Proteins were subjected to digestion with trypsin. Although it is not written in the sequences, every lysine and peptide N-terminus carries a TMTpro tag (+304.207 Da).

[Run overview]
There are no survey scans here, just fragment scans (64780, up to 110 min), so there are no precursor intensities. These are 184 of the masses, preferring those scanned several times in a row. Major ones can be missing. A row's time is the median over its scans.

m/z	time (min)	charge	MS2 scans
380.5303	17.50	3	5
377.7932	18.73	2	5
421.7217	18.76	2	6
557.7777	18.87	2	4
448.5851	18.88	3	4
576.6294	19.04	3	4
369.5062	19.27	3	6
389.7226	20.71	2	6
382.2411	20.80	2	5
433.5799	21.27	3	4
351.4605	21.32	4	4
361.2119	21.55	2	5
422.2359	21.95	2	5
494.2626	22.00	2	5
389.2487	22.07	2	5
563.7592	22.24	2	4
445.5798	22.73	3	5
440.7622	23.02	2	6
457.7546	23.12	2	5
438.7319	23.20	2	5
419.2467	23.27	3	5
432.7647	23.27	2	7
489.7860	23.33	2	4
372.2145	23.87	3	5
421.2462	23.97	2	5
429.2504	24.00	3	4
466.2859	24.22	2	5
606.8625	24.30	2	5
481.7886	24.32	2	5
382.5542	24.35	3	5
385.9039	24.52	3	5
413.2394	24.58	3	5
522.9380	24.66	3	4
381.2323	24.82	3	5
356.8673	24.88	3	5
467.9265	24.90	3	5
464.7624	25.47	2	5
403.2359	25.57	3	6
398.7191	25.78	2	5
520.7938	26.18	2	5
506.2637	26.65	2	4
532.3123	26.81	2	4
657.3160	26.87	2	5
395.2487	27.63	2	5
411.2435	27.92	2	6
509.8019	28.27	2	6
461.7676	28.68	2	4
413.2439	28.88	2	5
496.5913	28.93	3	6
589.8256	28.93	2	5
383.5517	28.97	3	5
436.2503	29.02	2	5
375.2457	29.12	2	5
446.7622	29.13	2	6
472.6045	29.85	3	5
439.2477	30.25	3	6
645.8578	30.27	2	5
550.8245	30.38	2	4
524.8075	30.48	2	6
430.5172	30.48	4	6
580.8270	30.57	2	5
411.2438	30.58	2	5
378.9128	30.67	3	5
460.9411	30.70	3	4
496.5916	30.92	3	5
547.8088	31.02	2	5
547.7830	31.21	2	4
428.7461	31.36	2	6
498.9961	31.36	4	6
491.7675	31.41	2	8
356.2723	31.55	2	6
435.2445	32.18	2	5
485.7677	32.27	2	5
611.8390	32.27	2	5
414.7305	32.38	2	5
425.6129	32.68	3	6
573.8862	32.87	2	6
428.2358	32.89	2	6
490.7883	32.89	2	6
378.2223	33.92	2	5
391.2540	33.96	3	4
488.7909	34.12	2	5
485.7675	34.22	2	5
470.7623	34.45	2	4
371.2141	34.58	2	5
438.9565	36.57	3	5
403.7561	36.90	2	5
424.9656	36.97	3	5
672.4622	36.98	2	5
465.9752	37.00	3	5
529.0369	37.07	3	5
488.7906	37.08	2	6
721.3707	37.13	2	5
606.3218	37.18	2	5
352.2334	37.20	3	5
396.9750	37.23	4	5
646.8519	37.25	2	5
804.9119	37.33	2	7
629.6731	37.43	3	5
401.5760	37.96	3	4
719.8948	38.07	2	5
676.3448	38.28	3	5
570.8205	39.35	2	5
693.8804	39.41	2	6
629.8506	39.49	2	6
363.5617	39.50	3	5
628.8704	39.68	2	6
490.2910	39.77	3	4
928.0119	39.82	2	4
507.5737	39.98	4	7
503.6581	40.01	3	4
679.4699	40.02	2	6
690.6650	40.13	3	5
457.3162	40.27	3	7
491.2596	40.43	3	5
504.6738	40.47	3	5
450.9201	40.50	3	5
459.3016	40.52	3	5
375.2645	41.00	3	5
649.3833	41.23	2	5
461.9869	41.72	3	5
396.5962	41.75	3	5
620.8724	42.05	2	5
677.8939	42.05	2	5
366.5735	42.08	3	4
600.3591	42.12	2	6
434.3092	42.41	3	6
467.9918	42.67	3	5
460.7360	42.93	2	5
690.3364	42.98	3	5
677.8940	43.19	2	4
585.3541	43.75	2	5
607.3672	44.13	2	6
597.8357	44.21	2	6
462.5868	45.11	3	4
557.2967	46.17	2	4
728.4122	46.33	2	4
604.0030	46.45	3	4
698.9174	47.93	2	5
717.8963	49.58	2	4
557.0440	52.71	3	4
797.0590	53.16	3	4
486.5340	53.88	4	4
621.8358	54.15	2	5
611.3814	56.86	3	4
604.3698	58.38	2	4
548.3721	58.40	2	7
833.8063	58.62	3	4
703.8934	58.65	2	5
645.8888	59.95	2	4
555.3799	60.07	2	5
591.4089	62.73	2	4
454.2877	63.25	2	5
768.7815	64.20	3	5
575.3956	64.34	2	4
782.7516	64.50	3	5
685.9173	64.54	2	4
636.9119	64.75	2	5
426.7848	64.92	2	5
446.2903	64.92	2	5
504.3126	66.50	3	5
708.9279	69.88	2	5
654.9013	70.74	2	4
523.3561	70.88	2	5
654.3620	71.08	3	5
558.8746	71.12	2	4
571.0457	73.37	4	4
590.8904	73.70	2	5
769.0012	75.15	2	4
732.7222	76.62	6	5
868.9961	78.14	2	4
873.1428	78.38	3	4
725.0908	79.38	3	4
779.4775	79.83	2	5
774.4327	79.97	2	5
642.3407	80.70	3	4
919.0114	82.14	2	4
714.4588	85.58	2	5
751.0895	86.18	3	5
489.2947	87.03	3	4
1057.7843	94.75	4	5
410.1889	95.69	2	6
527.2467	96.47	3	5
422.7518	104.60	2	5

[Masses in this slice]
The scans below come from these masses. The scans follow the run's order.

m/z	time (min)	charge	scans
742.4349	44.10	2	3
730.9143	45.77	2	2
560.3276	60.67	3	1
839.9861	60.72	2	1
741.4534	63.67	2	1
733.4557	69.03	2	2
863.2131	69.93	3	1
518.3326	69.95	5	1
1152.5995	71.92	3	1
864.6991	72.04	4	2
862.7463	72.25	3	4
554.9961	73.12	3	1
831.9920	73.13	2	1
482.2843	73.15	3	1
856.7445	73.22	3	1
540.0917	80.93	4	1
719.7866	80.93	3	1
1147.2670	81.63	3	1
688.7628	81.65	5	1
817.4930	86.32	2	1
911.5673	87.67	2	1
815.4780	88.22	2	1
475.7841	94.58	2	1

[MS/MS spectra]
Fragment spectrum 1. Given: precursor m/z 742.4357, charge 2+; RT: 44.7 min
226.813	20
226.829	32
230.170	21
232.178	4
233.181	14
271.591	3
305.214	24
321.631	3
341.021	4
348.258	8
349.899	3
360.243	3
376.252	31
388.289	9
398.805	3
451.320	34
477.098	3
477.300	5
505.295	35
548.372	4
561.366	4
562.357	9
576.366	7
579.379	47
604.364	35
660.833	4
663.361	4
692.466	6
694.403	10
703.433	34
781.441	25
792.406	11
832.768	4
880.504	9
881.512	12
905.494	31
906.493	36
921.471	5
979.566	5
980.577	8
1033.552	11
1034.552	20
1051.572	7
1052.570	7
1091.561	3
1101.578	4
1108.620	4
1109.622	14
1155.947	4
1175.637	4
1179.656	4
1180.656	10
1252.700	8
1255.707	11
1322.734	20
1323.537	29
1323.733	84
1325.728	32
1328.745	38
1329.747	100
Leading candidate: AEVVSDQK
Confidence: almost certain, 99%
Other candidates: n/a
Peak identities:
- 305.21: cleaved tag
- 348.26: a1
- 376.25: b1
- 451.32: y1
- 477.30: a2
- 505.30: b2
- 561.37: y2-H2O
- 562.36: y2-NH3
- 576.37: a3
- 579.38: y2
- 604.36: b3
- 694.40: y3
- 703.43: b4
- 781.44: y4
- 880.50: y5
- 905.49: b6
- 979.57: y6
- 1033.55: b7
- 1108.62: y7

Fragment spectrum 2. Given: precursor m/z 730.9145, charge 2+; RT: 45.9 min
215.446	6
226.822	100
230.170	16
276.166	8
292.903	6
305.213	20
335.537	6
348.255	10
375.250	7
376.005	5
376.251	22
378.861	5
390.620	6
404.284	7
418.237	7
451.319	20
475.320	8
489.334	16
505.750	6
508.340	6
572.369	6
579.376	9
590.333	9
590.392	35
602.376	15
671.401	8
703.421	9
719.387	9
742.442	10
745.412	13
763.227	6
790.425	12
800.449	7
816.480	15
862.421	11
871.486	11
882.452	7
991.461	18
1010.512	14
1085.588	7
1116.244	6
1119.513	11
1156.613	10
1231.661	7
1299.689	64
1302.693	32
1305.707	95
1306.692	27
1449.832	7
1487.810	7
Leading candidate: AVDEYQK
Confidence: almost certain, 99%
Other candidates: n/a
Peak identities:
- 305.21: cleaved tag
- 348.26: a1
- 376.25: b1
- 451.32: y1
- 475.32: b2
- 579.38: y2
- 719.39: b4
- 742.44: y3
- 871.49: y4
- 882.45: b5
- 1010.51: b6
- 1085.59: y6
Likely also present: ALTPEQQQEMGQQAATR, 3+, precursor 731.04. Ions: y2 276.17, y4 418.24, b2 489.33, b5 816.48, y8 862.42, y9 991.46

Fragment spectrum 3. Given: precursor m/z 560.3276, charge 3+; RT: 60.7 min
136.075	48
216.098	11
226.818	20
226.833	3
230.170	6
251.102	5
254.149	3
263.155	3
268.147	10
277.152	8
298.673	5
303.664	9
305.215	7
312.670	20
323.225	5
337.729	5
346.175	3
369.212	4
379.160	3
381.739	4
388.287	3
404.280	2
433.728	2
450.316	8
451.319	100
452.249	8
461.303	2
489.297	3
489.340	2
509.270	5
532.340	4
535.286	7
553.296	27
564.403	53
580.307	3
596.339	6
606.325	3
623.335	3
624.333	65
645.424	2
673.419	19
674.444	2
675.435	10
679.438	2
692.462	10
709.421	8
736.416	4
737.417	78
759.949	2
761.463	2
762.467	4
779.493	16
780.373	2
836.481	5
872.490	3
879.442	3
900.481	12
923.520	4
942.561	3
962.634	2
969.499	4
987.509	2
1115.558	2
Leading candidate: M[Oxidation]TALYSQIK
Confidence: almost certain, 99%
Other candidates: n/a
Peak identities:
- 136.08: immonium Y
- 216.10: int SQ
- 251.10: int YS
- 277.15: int LY
- 305.22: cleaved tag
- 379.16: int YSQ
- 381.74: y4-NH3++
- 451.32: y1
- 452.25: b1
- 489.30: b2-CH4SO
- 535.29: b2-H2O
- 553.30: b2
- 564.40: y2
- 596.34: a3
- 606.33: b3-H2O
- 624.33: b3
- 673.42: b4-CH4SO
- 675.44: y3-NH3
- 692.46: y3
- 709.42: a4
- 737.42: b4
- 762.47: y4-NH3
- 779.49: y4
- 836.48: b5-CH4SO
- 872.49: a5
- 900.48: b5
- 923.52: b6-CH4SO
- 942.56: y5
- 969.50: b6-H2O
- 987.51: b6

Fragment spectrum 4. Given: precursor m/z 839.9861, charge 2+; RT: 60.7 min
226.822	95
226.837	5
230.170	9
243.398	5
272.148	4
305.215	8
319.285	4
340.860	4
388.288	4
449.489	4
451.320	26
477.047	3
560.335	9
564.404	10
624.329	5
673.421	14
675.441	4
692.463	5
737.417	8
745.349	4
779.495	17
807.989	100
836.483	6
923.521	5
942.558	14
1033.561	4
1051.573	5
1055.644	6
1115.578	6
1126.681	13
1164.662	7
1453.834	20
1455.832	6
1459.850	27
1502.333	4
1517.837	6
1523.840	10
Same neutral mass as scan 3, in a different charge state and at about the same time. Shared peaks include scan 3's b3, b4, y1, y2, y3, y4 and y5.
Leading candidate: M[Oxidation]TALYSQIK
Confidence: almost certain, 99%
Other candidates: n/a
Peak identities:
- 305.22: cleaved tag
- 451.32: y1
- 560.34: b3-CH4SO
- 564.40: y2
- 624.33: b3
- 673.42: b4-CH4SO
- 675.44: y3-NH3
- 692.46: y3
- 737.42: b4
- 779.50: y4
- 807.99: parent-CH4SO++
- 836.48: b5-CH4SO
- 923.52: b6-CH4SO
- 942.56: y5
- 1051.57: b7-CH4SO
- 1055.64: y6
- 1115.58: b7
- 1126.68: y7
- 1164.66: b8-CH4SO

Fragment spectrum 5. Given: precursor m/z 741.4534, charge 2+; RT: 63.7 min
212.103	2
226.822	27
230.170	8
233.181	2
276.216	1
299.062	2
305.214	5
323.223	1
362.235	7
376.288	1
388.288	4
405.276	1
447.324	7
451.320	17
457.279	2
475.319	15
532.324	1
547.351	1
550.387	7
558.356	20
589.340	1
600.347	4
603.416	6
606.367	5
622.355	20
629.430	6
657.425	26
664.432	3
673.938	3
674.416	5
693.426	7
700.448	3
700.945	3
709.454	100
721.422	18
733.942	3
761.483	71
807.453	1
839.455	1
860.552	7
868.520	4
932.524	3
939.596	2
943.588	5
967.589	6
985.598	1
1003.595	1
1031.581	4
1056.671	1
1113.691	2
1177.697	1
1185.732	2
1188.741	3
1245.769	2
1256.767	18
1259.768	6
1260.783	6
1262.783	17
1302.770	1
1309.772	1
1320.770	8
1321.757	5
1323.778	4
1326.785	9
Leading candidate: GLM[Oxidation]VPNVK
Confidence: almost certain, 99%
Other candidates: n/a
Peak identities:
- 305.21: cleaved tag
- 362.24: b1
- 447.32: a2
- 451.32: y1
- 475.32: b2
- 550.39: y2
- 558.36: b3-CH4SO
- 622.36: b3
- 657.43: b4-CH4SO
- 664.43: y3
- 693.43: a4
- 709.45: parent-CH4SO++
- 721.42: b4
- 761.48: y4
- 860.55: y5
- 868.52: b6-CH4SO
- 932.52: b6
- 943.59: y6-CH4SO
- 967.59: b7-CH4SO
- 1003.60: a7
- 1031.58: b7
- 1056.67: y7-CH4SO

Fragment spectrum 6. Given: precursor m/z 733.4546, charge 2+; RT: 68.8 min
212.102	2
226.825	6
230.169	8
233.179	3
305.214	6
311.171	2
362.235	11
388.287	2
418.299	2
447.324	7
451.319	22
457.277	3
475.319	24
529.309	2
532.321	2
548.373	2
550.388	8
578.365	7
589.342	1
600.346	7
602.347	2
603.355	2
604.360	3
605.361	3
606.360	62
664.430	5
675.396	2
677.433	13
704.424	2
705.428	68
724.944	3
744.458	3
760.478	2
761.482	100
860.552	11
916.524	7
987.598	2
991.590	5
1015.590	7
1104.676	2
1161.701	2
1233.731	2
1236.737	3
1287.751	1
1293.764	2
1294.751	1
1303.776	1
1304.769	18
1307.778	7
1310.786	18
Compared with scan 5, this peptide measures about 16.00 Da lighter. Shared peaks include scan 5's b1, b2, y1, y2, y3, y4 and y5. Shifted by that mass: that scan's b3 to 606.36, b4 to 705.43, b6 to 916.52, b7 to 1015.59.
Leading candidate: GLMVPNVK
Confidence: almost certain, 99%
Other candidates: n/a
Peak identities:
- 212.10: int PN
- 305.21: cleaved tag
- 311.17: int VPN
- 362.24: b1
- 447.32: a2
- 451.32: y1
- 475.32: b2
- 550.39: y2
- 578.37: a3
- 606.36: b3
- 664.43: y3
- 677.43: a4
- 705.43: b4
- 724.94: parent-NH3++
- 744.46: y4-NH3
- 761.48: y4
- 860.55: y5
- 916.52: b6
- 987.60: a7
- 991.59: y6
- 1015.59: b7
- 1104.68: y7

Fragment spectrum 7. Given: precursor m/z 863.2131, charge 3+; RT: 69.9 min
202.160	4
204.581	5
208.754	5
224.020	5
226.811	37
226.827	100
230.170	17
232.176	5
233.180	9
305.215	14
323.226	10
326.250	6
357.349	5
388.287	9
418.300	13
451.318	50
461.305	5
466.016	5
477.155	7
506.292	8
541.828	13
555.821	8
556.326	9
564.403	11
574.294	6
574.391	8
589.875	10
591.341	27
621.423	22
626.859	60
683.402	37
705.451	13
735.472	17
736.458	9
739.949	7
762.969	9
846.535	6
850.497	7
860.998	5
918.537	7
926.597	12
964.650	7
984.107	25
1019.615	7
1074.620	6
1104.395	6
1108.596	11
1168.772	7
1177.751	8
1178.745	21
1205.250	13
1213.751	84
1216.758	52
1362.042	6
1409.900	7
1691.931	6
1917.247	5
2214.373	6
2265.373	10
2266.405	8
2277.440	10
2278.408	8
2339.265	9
Leading candidate: LNKVDQLKDAVK
Confidence: almost certain, 99%
Other candidates: n/a
Peak identities:
- 305.22: cleaved tag
- 418.30: b1
- 451.32: y1
- 589.88: b5++
- 621.42: y3
- 705.45: y7++
- 736.46: y4
- 762.97: y8++
- 926.60: b8++
- 964.65: b3
- 984.11: b9++
- 1019.62: b10++
- 1168.77: y5
- 1178.75: b5
- 1409.90: y7

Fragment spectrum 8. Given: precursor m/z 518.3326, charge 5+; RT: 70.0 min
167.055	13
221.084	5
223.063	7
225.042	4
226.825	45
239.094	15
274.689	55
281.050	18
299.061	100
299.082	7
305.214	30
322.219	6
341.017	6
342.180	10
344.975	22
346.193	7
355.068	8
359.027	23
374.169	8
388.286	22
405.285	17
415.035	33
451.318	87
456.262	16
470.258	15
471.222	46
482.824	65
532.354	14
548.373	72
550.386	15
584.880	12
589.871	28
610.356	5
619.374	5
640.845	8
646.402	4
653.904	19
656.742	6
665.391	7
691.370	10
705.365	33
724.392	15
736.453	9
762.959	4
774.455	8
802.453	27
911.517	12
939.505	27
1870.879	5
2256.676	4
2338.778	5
The same neutral mass as scan 7, at another charge and at about the same time. Shared peaks include scan 7's b5++, y1, y4 and y8++.
Leading candidate: LNKVDQLKDAVK
Confidence: almost certain, 99%
Other candidates: n/a
Peak identities:
- 305.21: cleaved tag
- 451.32: y1
- 482.82: b3++
- 532.35: b4++
- 550.39: y2
- 584.88: y5++
- 589.87: b5++
- 619.37: int KDA
- 653.90: b6++
- 736.45: y4
- 762.96: y8++

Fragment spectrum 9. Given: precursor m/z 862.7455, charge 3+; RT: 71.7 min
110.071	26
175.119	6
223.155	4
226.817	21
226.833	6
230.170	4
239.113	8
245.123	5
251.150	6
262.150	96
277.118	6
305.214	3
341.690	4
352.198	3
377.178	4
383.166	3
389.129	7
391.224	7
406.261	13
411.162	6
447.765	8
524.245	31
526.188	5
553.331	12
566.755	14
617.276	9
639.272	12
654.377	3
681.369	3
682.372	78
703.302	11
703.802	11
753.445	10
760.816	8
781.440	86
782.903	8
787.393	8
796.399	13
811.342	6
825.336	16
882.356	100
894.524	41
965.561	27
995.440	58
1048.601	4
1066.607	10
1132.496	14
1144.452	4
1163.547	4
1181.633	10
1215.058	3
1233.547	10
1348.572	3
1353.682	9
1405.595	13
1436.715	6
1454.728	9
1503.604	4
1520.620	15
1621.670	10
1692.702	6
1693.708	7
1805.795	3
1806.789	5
Leading candidate: TFEVLATN[Deamidated]GDTHLGGEDFDSR
Confidence: almost certain, 99%
Other candidates: n/a
Peak identities:
- 110.07: immonium H
- 175.12: y1
- 223.16: int HL-CO
- 239.11: int TH
- 245.12: y2-NH3
- 251.15: int HL
- 262.15: y2
- 277.12: int FE
- 305.21: cleaved tag
- 352.20: int THL
- 377.18: y3
- 389.13: int TN[Deamidated]GD
- 406.26: b1
- 411.16: int GDTH
- 524.25: y4
- 553.33: b2
- 566.76: y10++
- 617.28: y11++
- 639.27: y5
- 654.38: a3
- 682.37: b3
- 703.30: y13++
- 703.80: y13++ iso1
- 753.45: a4
- 760.82: y14++
- 781.44: b4
- 787.39: b12-H2O++
- 796.40: b12++
- 811.34: y15++
- 825.34: y7
- 882.36: y8
- 894.52: b5
- 965.56: b6
- 995.44: y9
- 1048.60: b7-H2O
- 1066.61: b7
- 1132.50: y10
- 1181.63: b8
- 1233.55: y11
- 1348.57: y12
- 1353.68: b10
- 1405.60: y13
- 1436.72: b11-H2O
- 1454.73: b11
- 1503.60: y14-NH3
- 1520.62: y14
- 1621.67: y15
- 1692.70: y16
- 1693.71: y16 iso1
- 1805.80: y17
- 1806.79: y17 iso1

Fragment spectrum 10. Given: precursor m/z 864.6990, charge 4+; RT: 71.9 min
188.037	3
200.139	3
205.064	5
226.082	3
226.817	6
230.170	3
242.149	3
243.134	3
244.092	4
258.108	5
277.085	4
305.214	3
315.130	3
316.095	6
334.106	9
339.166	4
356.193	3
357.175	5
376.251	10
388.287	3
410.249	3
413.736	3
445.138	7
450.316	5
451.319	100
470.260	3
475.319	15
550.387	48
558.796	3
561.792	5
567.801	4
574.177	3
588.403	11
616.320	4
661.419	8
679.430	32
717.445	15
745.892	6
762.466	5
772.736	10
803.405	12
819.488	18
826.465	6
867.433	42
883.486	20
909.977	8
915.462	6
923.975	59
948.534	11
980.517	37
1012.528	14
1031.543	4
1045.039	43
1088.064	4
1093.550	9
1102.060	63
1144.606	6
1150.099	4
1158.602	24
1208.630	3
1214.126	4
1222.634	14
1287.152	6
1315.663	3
Leading candidate: AVIESENSAERDQLLENLQEGM[Oxidation]EVK
Confidence: almost certain, 99%
Other candidates: n/a
Peak identities:
- 205.06: int GM[Oxidation]
- 226.08: int EN-H2O
- 242.15: int QL
- 243.13: int IE
- 244.09: int EN
- 258.11: int QE
- 277.09: int M[Oxidation]E
- 305.21: cleaved tag
- 315.13: int QEG
- 316.10: int EGM[Oxidation]-H2O
- 334.11: int EGM[Oxidation]
- 356.19: int NLQ
- 357.18: int DQL
- 376.25: b1
- 413.74: y4++
- 451.32: y1
- 470.26: int DQLL
- 475.32: b2
- 550.39: y2
- 561.79: y7-H2O++
- 588.40: b3
- 661.42: y3-H2O
- 679.43: y3
- 717.45: b4
- 745.89: b11++
- 762.47: y4-CH4SO
- 803.41: b12++
- 819.49: y5-CH4SO
- 826.47: y4
- 867.43: b13++
- 883.49: y5
- 915.46: b14-NH3++
- 923.98: b14++
- 948.53: y6-CH4SO
- 980.52: b15++
- 1012.53: y6
- 1045.04: b16++
- 1093.55: b17-NH3++
- 1102.06: b17++
- 1150.10: b18-NH3++
- 1158.60: b18++
- 1214.13: b19-NH3++
- 1222.63: b19++
- 1287.15: b20++
- 1315.66: b21++

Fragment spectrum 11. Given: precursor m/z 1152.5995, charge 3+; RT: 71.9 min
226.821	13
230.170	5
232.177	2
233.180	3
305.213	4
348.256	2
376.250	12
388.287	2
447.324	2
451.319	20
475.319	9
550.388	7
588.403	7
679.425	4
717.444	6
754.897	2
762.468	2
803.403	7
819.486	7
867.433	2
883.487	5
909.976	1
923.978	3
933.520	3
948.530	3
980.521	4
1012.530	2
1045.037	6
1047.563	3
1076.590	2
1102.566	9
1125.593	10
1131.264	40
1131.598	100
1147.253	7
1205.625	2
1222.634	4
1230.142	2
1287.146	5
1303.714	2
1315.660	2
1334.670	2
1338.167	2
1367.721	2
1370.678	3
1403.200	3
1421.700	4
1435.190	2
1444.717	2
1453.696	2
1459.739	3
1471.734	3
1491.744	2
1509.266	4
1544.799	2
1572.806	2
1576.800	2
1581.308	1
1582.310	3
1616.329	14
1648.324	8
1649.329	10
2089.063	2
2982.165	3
The same neutral mass as scan 10, at another charge and at about the same time. The peaks in common include scan 10's b19++, b20++, b21++, y1, y2, y3, y5 and y6.
Leading candidate: AVIESENSAERDQLLENLQEGM[Oxidation]EVK
Confidence: almost certain, 99%
Other candidates: n/a
Peak identities:
- 305.21: cleaved tag
- 348.26: a1
- 376.25: b1
- 447.32: a2
- 451.32: y1
- 475.32: b2
- 550.39: y2
- 588.40: b3
- 679.43: y3
- 717.44: b4
- 762.47: y4-CH4SO
- 803.40: b12++
- 819.49: y5-CH4SO
- 867.43: b13++
- 883.49: y5
- 923.98: b14++
- 933.52: b6
- 948.53: y6-CH4SO
- 980.52: b15++
- 1012.53: y6
- 1045.04: b16++
- 1047.56: b7
- 1076.59: y7-CH4SO
- 1131.26: parent-CH4SO+++
- 1131.60: parent-CH4SO+++ iso1
- 1205.63: b9
- 1222.63: b19++
- 1287.15: b20++
- 1303.71: y9-CH4SO
- 1315.66: b21++
- 1334.67: b10
- 1367.72: y9
- 1453.70: b23++
- 2089.06: b16

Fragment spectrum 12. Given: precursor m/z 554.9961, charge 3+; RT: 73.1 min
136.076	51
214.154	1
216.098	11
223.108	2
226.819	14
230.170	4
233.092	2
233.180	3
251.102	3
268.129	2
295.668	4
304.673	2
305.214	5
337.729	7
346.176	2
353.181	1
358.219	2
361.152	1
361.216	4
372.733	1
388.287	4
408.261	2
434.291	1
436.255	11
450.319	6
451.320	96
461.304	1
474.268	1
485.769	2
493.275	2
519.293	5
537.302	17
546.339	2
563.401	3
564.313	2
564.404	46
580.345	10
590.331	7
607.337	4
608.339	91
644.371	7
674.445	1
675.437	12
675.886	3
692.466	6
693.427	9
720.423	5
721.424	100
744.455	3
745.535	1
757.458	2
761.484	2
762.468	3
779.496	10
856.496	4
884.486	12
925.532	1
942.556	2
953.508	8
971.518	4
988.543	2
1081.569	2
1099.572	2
Compared with scan 4, this peptide measures about 15.99 Da lighter. Recurring here: that scan's y1, y2, y3, y4 and y5. Moved by the same mass: scan 4's b3 to 608.34, b4 to 721.42, b7 to 1099.57.
Leading candidate: MTALYSQIK
Confidence: almost certain, 99%
Other candidates: n/a
Peak identities:
- 136.08: immonium Y
- 216.10: int SQ
- 223.11: int YS-CO
- 233.09: int YS-H2O
- 251.10: int YS
- 305.21: cleaved tag
- 408.26: a1
- 434.29: y1-NH3
- 436.26: b1
- 451.32: y1
- 519.29: b2-H2O
- 537.30: b2
- 564.40: y2
- 580.35: a3
- 590.33: b3-H2O
- 608.34: b3
- 675.44: y3-NH3
- 692.47: y3
- 693.43: a4
- 721.42: b4
- 761.48: y4-H2O
- 762.47: y4-NH3
- 779.50: y4
- 856.50: a5
- 884.49: b5
- 925.53: y5-NH3
- 942.56: y5
- 953.51: b6-H2O
- 971.52: b6
- 1081.57: b7-H2O
- 1099.57: b7

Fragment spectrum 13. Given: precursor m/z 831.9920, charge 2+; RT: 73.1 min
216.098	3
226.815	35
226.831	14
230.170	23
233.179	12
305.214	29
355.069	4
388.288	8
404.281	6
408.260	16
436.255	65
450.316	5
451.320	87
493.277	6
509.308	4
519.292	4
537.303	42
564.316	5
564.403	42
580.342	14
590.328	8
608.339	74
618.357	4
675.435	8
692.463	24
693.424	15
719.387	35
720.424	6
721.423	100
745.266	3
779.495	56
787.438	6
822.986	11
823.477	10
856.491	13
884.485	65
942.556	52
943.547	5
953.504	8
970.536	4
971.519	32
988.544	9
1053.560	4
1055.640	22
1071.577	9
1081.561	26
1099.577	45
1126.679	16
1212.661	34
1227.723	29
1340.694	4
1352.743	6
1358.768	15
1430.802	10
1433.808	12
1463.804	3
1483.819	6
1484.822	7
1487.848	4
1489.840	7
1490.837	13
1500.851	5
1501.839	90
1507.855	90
The same neutral mass as scan 12, in a different charge state and at about the same time. The peaks in common include scan 12's b5, b6, b7, y1, y2, y3, y4 and y5.
Leading candidate: MTALYSQIK
Confidence: almost certain, 99%
Other candidates: n/a
Peak identities:
- 216.10: int SQ
- 305.21: cleaved tag
- 408.26: a1
- 436.26: b1
- 451.32: y1
- 509.31: a2
- 519.29: b2-H2O
- 537.30: b2
- 564.40: y2
- 580.34: a3
- 590.33: b3-H2O
- 608.34: b3
- 675.44: y3-NH3
- 692.46: y3
- 693.42: a4
- 721.42: b4
- 779.50: y4
- 822.99: parent-H2O++
- 823.48: parent-NH3++
- 856.49: a5
- 884.49: b5
- 942.56: y5
- 953.50: b6-H2O
- 971.52: b6
- 1055.64: y6
- 1071.58: a7
- 1081.56: b7-H2O
- 1099.58: b7
- 1126.68: y7
- 1212.66: b8
- 1227.72: y8

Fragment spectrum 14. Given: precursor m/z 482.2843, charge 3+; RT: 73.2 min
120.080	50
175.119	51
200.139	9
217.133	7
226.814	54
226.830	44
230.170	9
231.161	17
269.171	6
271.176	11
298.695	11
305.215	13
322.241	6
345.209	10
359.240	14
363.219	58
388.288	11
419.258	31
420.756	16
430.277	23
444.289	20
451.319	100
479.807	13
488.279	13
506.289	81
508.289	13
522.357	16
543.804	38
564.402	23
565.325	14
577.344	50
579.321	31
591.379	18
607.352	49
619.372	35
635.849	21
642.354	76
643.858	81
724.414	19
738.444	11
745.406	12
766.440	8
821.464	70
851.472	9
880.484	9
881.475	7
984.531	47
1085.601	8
Leading candidate: RYPFFAALR
Confidence: almost certain, 99%
Other candidates: n/a
Peak identities:
- 120.08: immonium F
- 175.12: y1
- 231.16: b1++
- 271.18: y2-NH3
- 305.22: cleaved tag
- 359.24: y3
- 430.28: y4
- 508.29: b5++
- 543.80: b6++
- 577.34: y5
- 579.32: b7++
- 607.35: b2-NH3
- 724.41: y6
- 821.46: y7
- 851.47: b4-NH3
- 984.53: y8

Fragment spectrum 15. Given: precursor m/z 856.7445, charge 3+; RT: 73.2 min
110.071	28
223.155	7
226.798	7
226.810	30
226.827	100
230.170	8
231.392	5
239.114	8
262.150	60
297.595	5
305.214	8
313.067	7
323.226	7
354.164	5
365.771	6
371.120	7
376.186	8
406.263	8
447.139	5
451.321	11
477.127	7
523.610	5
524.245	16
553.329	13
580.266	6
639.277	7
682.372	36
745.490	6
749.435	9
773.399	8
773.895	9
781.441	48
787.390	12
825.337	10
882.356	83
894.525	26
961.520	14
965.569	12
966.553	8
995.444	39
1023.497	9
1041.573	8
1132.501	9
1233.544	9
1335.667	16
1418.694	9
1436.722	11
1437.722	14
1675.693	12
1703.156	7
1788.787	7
Relative to scan 9, this peptide measures about 18.00 Da lighter. Recurring here: that scan's y2, y4, y5, y7, y8, y9, y10 and y11. Moved by the same mass, divided by the ion's charge: that scan's b10 to 1335.67, b11 to 1436.72, b12++ to 787.39.
Leading candidate: TFEVLATN[Ammonia-loss]GDTHLGGEDFDSR
Confidence: more likely than not, 70%
Other candidates: something else [less likely, 30%]
Peak identities:
- 110.07: immonium H
- 239.11: int TH
- 262.15: y2
- 305.21: cleaved tag
- 371.12: int TN[Ammonia-loss]GD
- 376.19: int FEV
- 406.26: b1
- 524.25: y4
- 553.33: b2
- 639.28: y5
- 682.37: b3
- 781.44: b4
- 787.39: b12++
- 825.34: y7
- 882.36: y8
- 894.53: b5
- 965.57: b6
- 995.44: y9
- 1132.50: y10
- 1233.54: y11
- 1335.67: b10
- 1418.69: b11-H2O
- 1436.72: b11
- 1437.72: b11 iso1

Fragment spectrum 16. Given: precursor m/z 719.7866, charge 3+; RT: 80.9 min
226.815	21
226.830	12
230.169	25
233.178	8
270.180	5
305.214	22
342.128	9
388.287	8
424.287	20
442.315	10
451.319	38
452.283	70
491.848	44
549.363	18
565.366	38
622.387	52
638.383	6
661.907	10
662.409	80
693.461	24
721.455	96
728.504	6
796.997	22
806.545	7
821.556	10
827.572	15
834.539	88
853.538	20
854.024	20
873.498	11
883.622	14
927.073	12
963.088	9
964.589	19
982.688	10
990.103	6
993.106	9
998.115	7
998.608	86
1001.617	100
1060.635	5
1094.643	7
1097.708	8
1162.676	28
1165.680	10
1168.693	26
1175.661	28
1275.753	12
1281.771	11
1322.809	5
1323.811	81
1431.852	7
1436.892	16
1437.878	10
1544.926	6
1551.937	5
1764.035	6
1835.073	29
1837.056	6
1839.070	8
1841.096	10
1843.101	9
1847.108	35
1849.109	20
Leading candidate: FLGVLPEDVKK
Confidence: almost certain, 99%
Other candidates: n/a
Peak identities:
- 270.18: int LGV
- 305.21: cleaved tag
- 342.13: int PED
- 424.29: a1
- 442.32: y2++
- 451.32: y1
- 452.28: b1
- 491.85: y3++
- 549.36: y4++
- 565.37: b2
- 622.39: b3
- 662.41: y6++
- 693.46: a4
- 721.46: b4
- 797.00: y9++
- 806.55: a5
- 834.54: b5
- 853.54: y10++
- 854.02: b10++
- 873.50: int PEDVK
- 883.62: y2
- 982.69: y3
- 1060.64: b7
- 1097.71: y4
- 1175.66: b8
- 1323.81: y6
- 1436.89: y7

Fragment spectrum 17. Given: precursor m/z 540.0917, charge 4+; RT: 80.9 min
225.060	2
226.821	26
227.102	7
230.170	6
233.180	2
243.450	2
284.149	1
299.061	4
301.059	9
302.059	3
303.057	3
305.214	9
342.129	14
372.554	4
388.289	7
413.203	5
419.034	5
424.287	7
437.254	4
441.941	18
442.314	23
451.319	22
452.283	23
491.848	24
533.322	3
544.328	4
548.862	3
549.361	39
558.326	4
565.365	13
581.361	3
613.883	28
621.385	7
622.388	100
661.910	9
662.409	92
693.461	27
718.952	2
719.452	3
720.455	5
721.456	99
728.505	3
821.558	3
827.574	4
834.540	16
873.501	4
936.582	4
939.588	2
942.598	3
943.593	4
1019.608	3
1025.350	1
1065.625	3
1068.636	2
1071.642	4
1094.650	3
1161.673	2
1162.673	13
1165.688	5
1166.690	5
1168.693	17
The same neutral mass as scan 16, at another charge and at about the same time. Recurring here: scan 16's b3, b4, b5, y1, y2++, y3++, y4++ and y6++.
Leading candidate: FLGVLPEDVKK
Confidence: almost certain, 99%
Other candidates: n/a
Peak identities:
- 227.10: int PE
- 305.21: cleaved tag
- 342.13: int PED
- 424.29: a1
- 441.94: y6+++
- 442.31: y2++
- 451.32: y1
- 452.28: b1
- 491.85: y3++
- 549.36: y4++
- 565.37: b2
- 613.88: y5++
- 622.39: b3
- 662.41: y6++
- 693.46: a4
- 718.95: y7++
- 719.45: y7++ iso1
- 721.46: b4
- 834.54: b5
- 873.50: int PEDVK

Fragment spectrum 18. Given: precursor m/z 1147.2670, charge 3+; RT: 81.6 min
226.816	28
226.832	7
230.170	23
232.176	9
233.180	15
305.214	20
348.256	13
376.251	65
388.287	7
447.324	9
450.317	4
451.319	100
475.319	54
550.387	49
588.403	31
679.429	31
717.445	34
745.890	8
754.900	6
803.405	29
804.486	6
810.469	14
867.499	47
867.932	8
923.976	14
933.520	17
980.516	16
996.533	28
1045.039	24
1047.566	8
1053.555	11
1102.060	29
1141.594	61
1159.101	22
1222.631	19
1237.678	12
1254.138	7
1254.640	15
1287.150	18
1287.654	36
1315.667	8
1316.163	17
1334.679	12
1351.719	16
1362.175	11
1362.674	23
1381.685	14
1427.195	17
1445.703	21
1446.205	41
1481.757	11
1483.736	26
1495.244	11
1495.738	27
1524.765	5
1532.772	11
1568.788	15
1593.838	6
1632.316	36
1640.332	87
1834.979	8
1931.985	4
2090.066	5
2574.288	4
Relative to scan 10, the neutral mass is about 15.99 Da lighter. The peaks in common include that scan's b16++, b17++, b19++, b20++, b21++, y1, y2 and y3. Shifted by that mass: that scan's y4 to 810.47, y5 to 867.50, y6 to 996.53.
Leading candidate: AVIESENSAERDQLLENLQEGMEVK
Confidence: almost certain, 99%
Other candidates: n/a
Peak identities:
- 305.21: cleaved tag
- 348.26: a1
- 376.25: b1
- 447.32: a2
- 451.32: y1
- 475.32: b2
- 550.39: y2
- 588.40: b3
- 679.43: y3
- 717.45: b4
- 745.89: b11++
- 803.41: b12++
- 810.47: y4
- 867.50: y5
- 923.98: b14++
- 933.52: b6
- 980.52: b15++
- 996.53: y6
- 1045.04: b16++
- 1047.57: b7
- 1053.56: y15++
- 1102.06: b17++
- 1141.59: parent-NH3+++
- 1222.63: b19++
- 1237.68: y8
- 1254.14: y19++
- 1254.64: y19++ iso1
- 1287.15: b20++
- 1287.65: b20++ iso1
- 1315.67: b21++
- 1316.16: b21++ iso1
- 1334.68: b10
- 1351.72: y9
- 1362.18: y21++
- 1362.67: y21++ iso1
- 1445.70: b23++
- 1446.21: b23++ iso1
- 1495.24: b24++
- 1495.74: b24++ iso1
- 1532.77: y24++
- 1593.84: y11
- 1834.98: y13

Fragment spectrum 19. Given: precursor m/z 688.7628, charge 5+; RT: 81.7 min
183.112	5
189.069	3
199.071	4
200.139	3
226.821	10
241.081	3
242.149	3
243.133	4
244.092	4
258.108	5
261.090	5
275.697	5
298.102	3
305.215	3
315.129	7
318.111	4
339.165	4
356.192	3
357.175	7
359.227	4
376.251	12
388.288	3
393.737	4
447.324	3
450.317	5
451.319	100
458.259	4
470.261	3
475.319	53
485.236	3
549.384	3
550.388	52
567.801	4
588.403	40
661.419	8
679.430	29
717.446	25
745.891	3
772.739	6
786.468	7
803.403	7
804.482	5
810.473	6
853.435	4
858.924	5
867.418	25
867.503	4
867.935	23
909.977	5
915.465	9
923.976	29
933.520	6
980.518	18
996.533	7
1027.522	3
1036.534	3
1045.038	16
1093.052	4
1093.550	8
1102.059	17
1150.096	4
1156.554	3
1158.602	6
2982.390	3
The same neutral mass as scan 18, at another charge and at about the same time. Shared peaks include scan 18's b15++, b16++, b17++, y1, y2, y3, y4 and y6.
Leading candidate: AVIESENSAERDQLLENLQEGMEVK
Confidence: almost certain, 99%
Other candidates: n/a
Peak identities:
- 189.07: int GM
- 242.15: int QL
- 243.13: int IE
- 244.09: int EN
- 258.11: int QE
- 261.09: int ME
- 275.70: y2++
- 305.22: cleaved tag
- 315.13: int QEG
- 318.11: int EGM
- 356.19: int NLQ
- 357.18: int DQL
- 376.25: b1
- 447.32: a2
- 451.32: y1
- 470.26: int DQLL
- 475.32: b2
- 485.24: int ENLQ
- 550.39: y2
- 588.40: b3
- 661.42: y3-H2O
- 679.43: y3
- 717.45: b4
- 745.89: b11++
- 786.47: b5-H2O
- 803.40: b12++
- 804.48: b5
- 810.47: y4
- 858.92: b13-NH3++
- 915.47: b14-NH3++
- 923.98: b14++
- 933.52: b6
- 980.52: b15++
- 996.53: y6
- 1036.53: b16-NH3++
- 1045.04: b16++
- 1093.05: b17-H2O++
- 1093.55: b17-NH3++
- 1102.06: b17++
- 1150.10: b18-NH3++
- 1158.60: b18++

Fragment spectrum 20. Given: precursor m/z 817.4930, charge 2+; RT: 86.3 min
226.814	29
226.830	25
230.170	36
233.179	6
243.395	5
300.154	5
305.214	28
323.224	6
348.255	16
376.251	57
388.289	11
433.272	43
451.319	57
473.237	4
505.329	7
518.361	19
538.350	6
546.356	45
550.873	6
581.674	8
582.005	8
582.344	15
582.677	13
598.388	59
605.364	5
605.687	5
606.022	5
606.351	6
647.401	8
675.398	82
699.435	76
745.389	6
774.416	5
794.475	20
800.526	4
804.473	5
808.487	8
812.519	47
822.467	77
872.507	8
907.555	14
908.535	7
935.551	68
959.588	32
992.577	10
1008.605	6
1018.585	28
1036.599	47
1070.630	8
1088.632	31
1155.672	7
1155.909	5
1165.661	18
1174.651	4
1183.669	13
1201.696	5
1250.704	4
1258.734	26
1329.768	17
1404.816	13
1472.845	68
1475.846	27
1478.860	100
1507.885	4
Leading candidate: AGIEFLTFK
Confidence: almost certain, 99%
Other candidates: n/a
Peak identities:
- 300.15: int GIE
- 305.21: cleaved tag
- 348.26: a1
- 376.25: b1
- 433.27: b2
- 451.32: y1
- 518.36: a3
- 546.36: b3
- 598.39: y2
- 647.40: a4
- 675.40: b4
- 699.44: y3
- 794.48: a5
- 808.49: parent-H2O++
- 812.52: y4
- 822.47: b5
- 907.56: a6
- 935.55: b6
- 959.59: y5
- 1008.61: a7
- 1018.59: b7-H2O
- 1036.60: b7
- 1088.63: y6
- 1155.67: a8
- 1165.66: b8-H2O
- 1183.67: b8
- 1258.73: y8

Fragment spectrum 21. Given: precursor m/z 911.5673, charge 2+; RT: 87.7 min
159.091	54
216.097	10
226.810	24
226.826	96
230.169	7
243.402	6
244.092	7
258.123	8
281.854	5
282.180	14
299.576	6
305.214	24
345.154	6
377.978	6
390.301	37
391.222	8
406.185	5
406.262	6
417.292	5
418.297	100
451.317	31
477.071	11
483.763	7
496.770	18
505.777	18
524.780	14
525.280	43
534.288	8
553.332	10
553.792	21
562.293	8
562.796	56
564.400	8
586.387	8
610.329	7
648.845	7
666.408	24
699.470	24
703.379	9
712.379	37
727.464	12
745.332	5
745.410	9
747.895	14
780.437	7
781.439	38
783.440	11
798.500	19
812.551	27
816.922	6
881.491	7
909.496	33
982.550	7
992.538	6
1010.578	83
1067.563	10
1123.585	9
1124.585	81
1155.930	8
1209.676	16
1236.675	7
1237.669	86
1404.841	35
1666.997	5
Leading candidate: IPALIPDAYIK
Confidence: almost certain, 99%
Other candidates: n/a
Peak identities:
- 282.18: int PAL
- 305.21: cleaved tag
- 390.30: a1
- 418.30: b1
- 451.32: y1
- 553.33: y7-H2O++
- 564.40: y2
- 586.39: b3
- 699.47: b4
- 727.46: y3
- 798.50: y4
- 812.55: b5
- 1010.58: y6
- 1404.84: y10

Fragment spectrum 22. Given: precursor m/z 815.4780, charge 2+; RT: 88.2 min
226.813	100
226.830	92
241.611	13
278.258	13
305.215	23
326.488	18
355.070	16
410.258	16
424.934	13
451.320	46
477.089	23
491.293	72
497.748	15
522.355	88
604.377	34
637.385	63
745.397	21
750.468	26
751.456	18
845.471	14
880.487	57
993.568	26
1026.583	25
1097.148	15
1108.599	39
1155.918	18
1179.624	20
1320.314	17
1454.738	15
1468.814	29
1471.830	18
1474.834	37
Leading candidate: WLFELN[Deamidated]AK
Confidence: almost certain, 99%
Other candidates: n/a
Peak identities:
- 305.22: cleaved tag
- 451.32: y1
- 491.29: b1
- 522.36: y2
- 604.38: b2
- 637.39: y3
- 750.47: y4
- 880.49: b4
- 993.57: b5
- 1026.58: y6
- 1108.60: b6
- 1179.62: b7

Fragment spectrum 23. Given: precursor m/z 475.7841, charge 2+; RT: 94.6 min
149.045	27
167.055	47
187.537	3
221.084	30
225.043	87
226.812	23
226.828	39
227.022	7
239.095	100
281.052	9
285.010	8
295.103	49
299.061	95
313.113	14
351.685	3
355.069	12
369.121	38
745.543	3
Leading candidate: unassigned

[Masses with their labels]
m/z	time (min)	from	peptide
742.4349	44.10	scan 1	AEVVSDQK
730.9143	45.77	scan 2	AVDEYQK
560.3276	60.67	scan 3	M[Oxidation]TALYSQIK
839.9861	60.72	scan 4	M[Oxidation]TALYSQIK
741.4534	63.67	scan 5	GLM[Oxidation]VPNVK
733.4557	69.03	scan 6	GLMVPNVK
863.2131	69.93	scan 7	LNKVDQLKDAVK
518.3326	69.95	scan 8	LNKVDQLKDAVK
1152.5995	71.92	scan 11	AVIESENSAERDQLLENLQEGM[Oxidation]EVK
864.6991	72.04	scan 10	AVIESENSAERDQLLENLQEGM[Oxidation]EVK
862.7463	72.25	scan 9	TFEVLATN[Deamidated]GDTHLGGEDFDSR
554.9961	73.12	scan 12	MTALYSQIK
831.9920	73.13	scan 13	MTALYSQIK
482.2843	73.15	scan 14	RYPFFAALR
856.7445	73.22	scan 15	TFEVLATN[Ammonia-loss]GDTHLGGEDFDSR (uncertain)
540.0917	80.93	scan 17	FLGVLPEDVKK
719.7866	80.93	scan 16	FLGVLPEDVKK
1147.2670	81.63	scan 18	AVIESENSAERDQLLENLQEGMEVK
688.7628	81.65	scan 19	AVIESENSAERDQLLENLQEGMEVK
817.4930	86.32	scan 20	AGIEFLTFK
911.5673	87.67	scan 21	IPALIPDAYIK
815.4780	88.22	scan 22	WLFELN[Deamidated]AK
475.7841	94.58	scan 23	unknown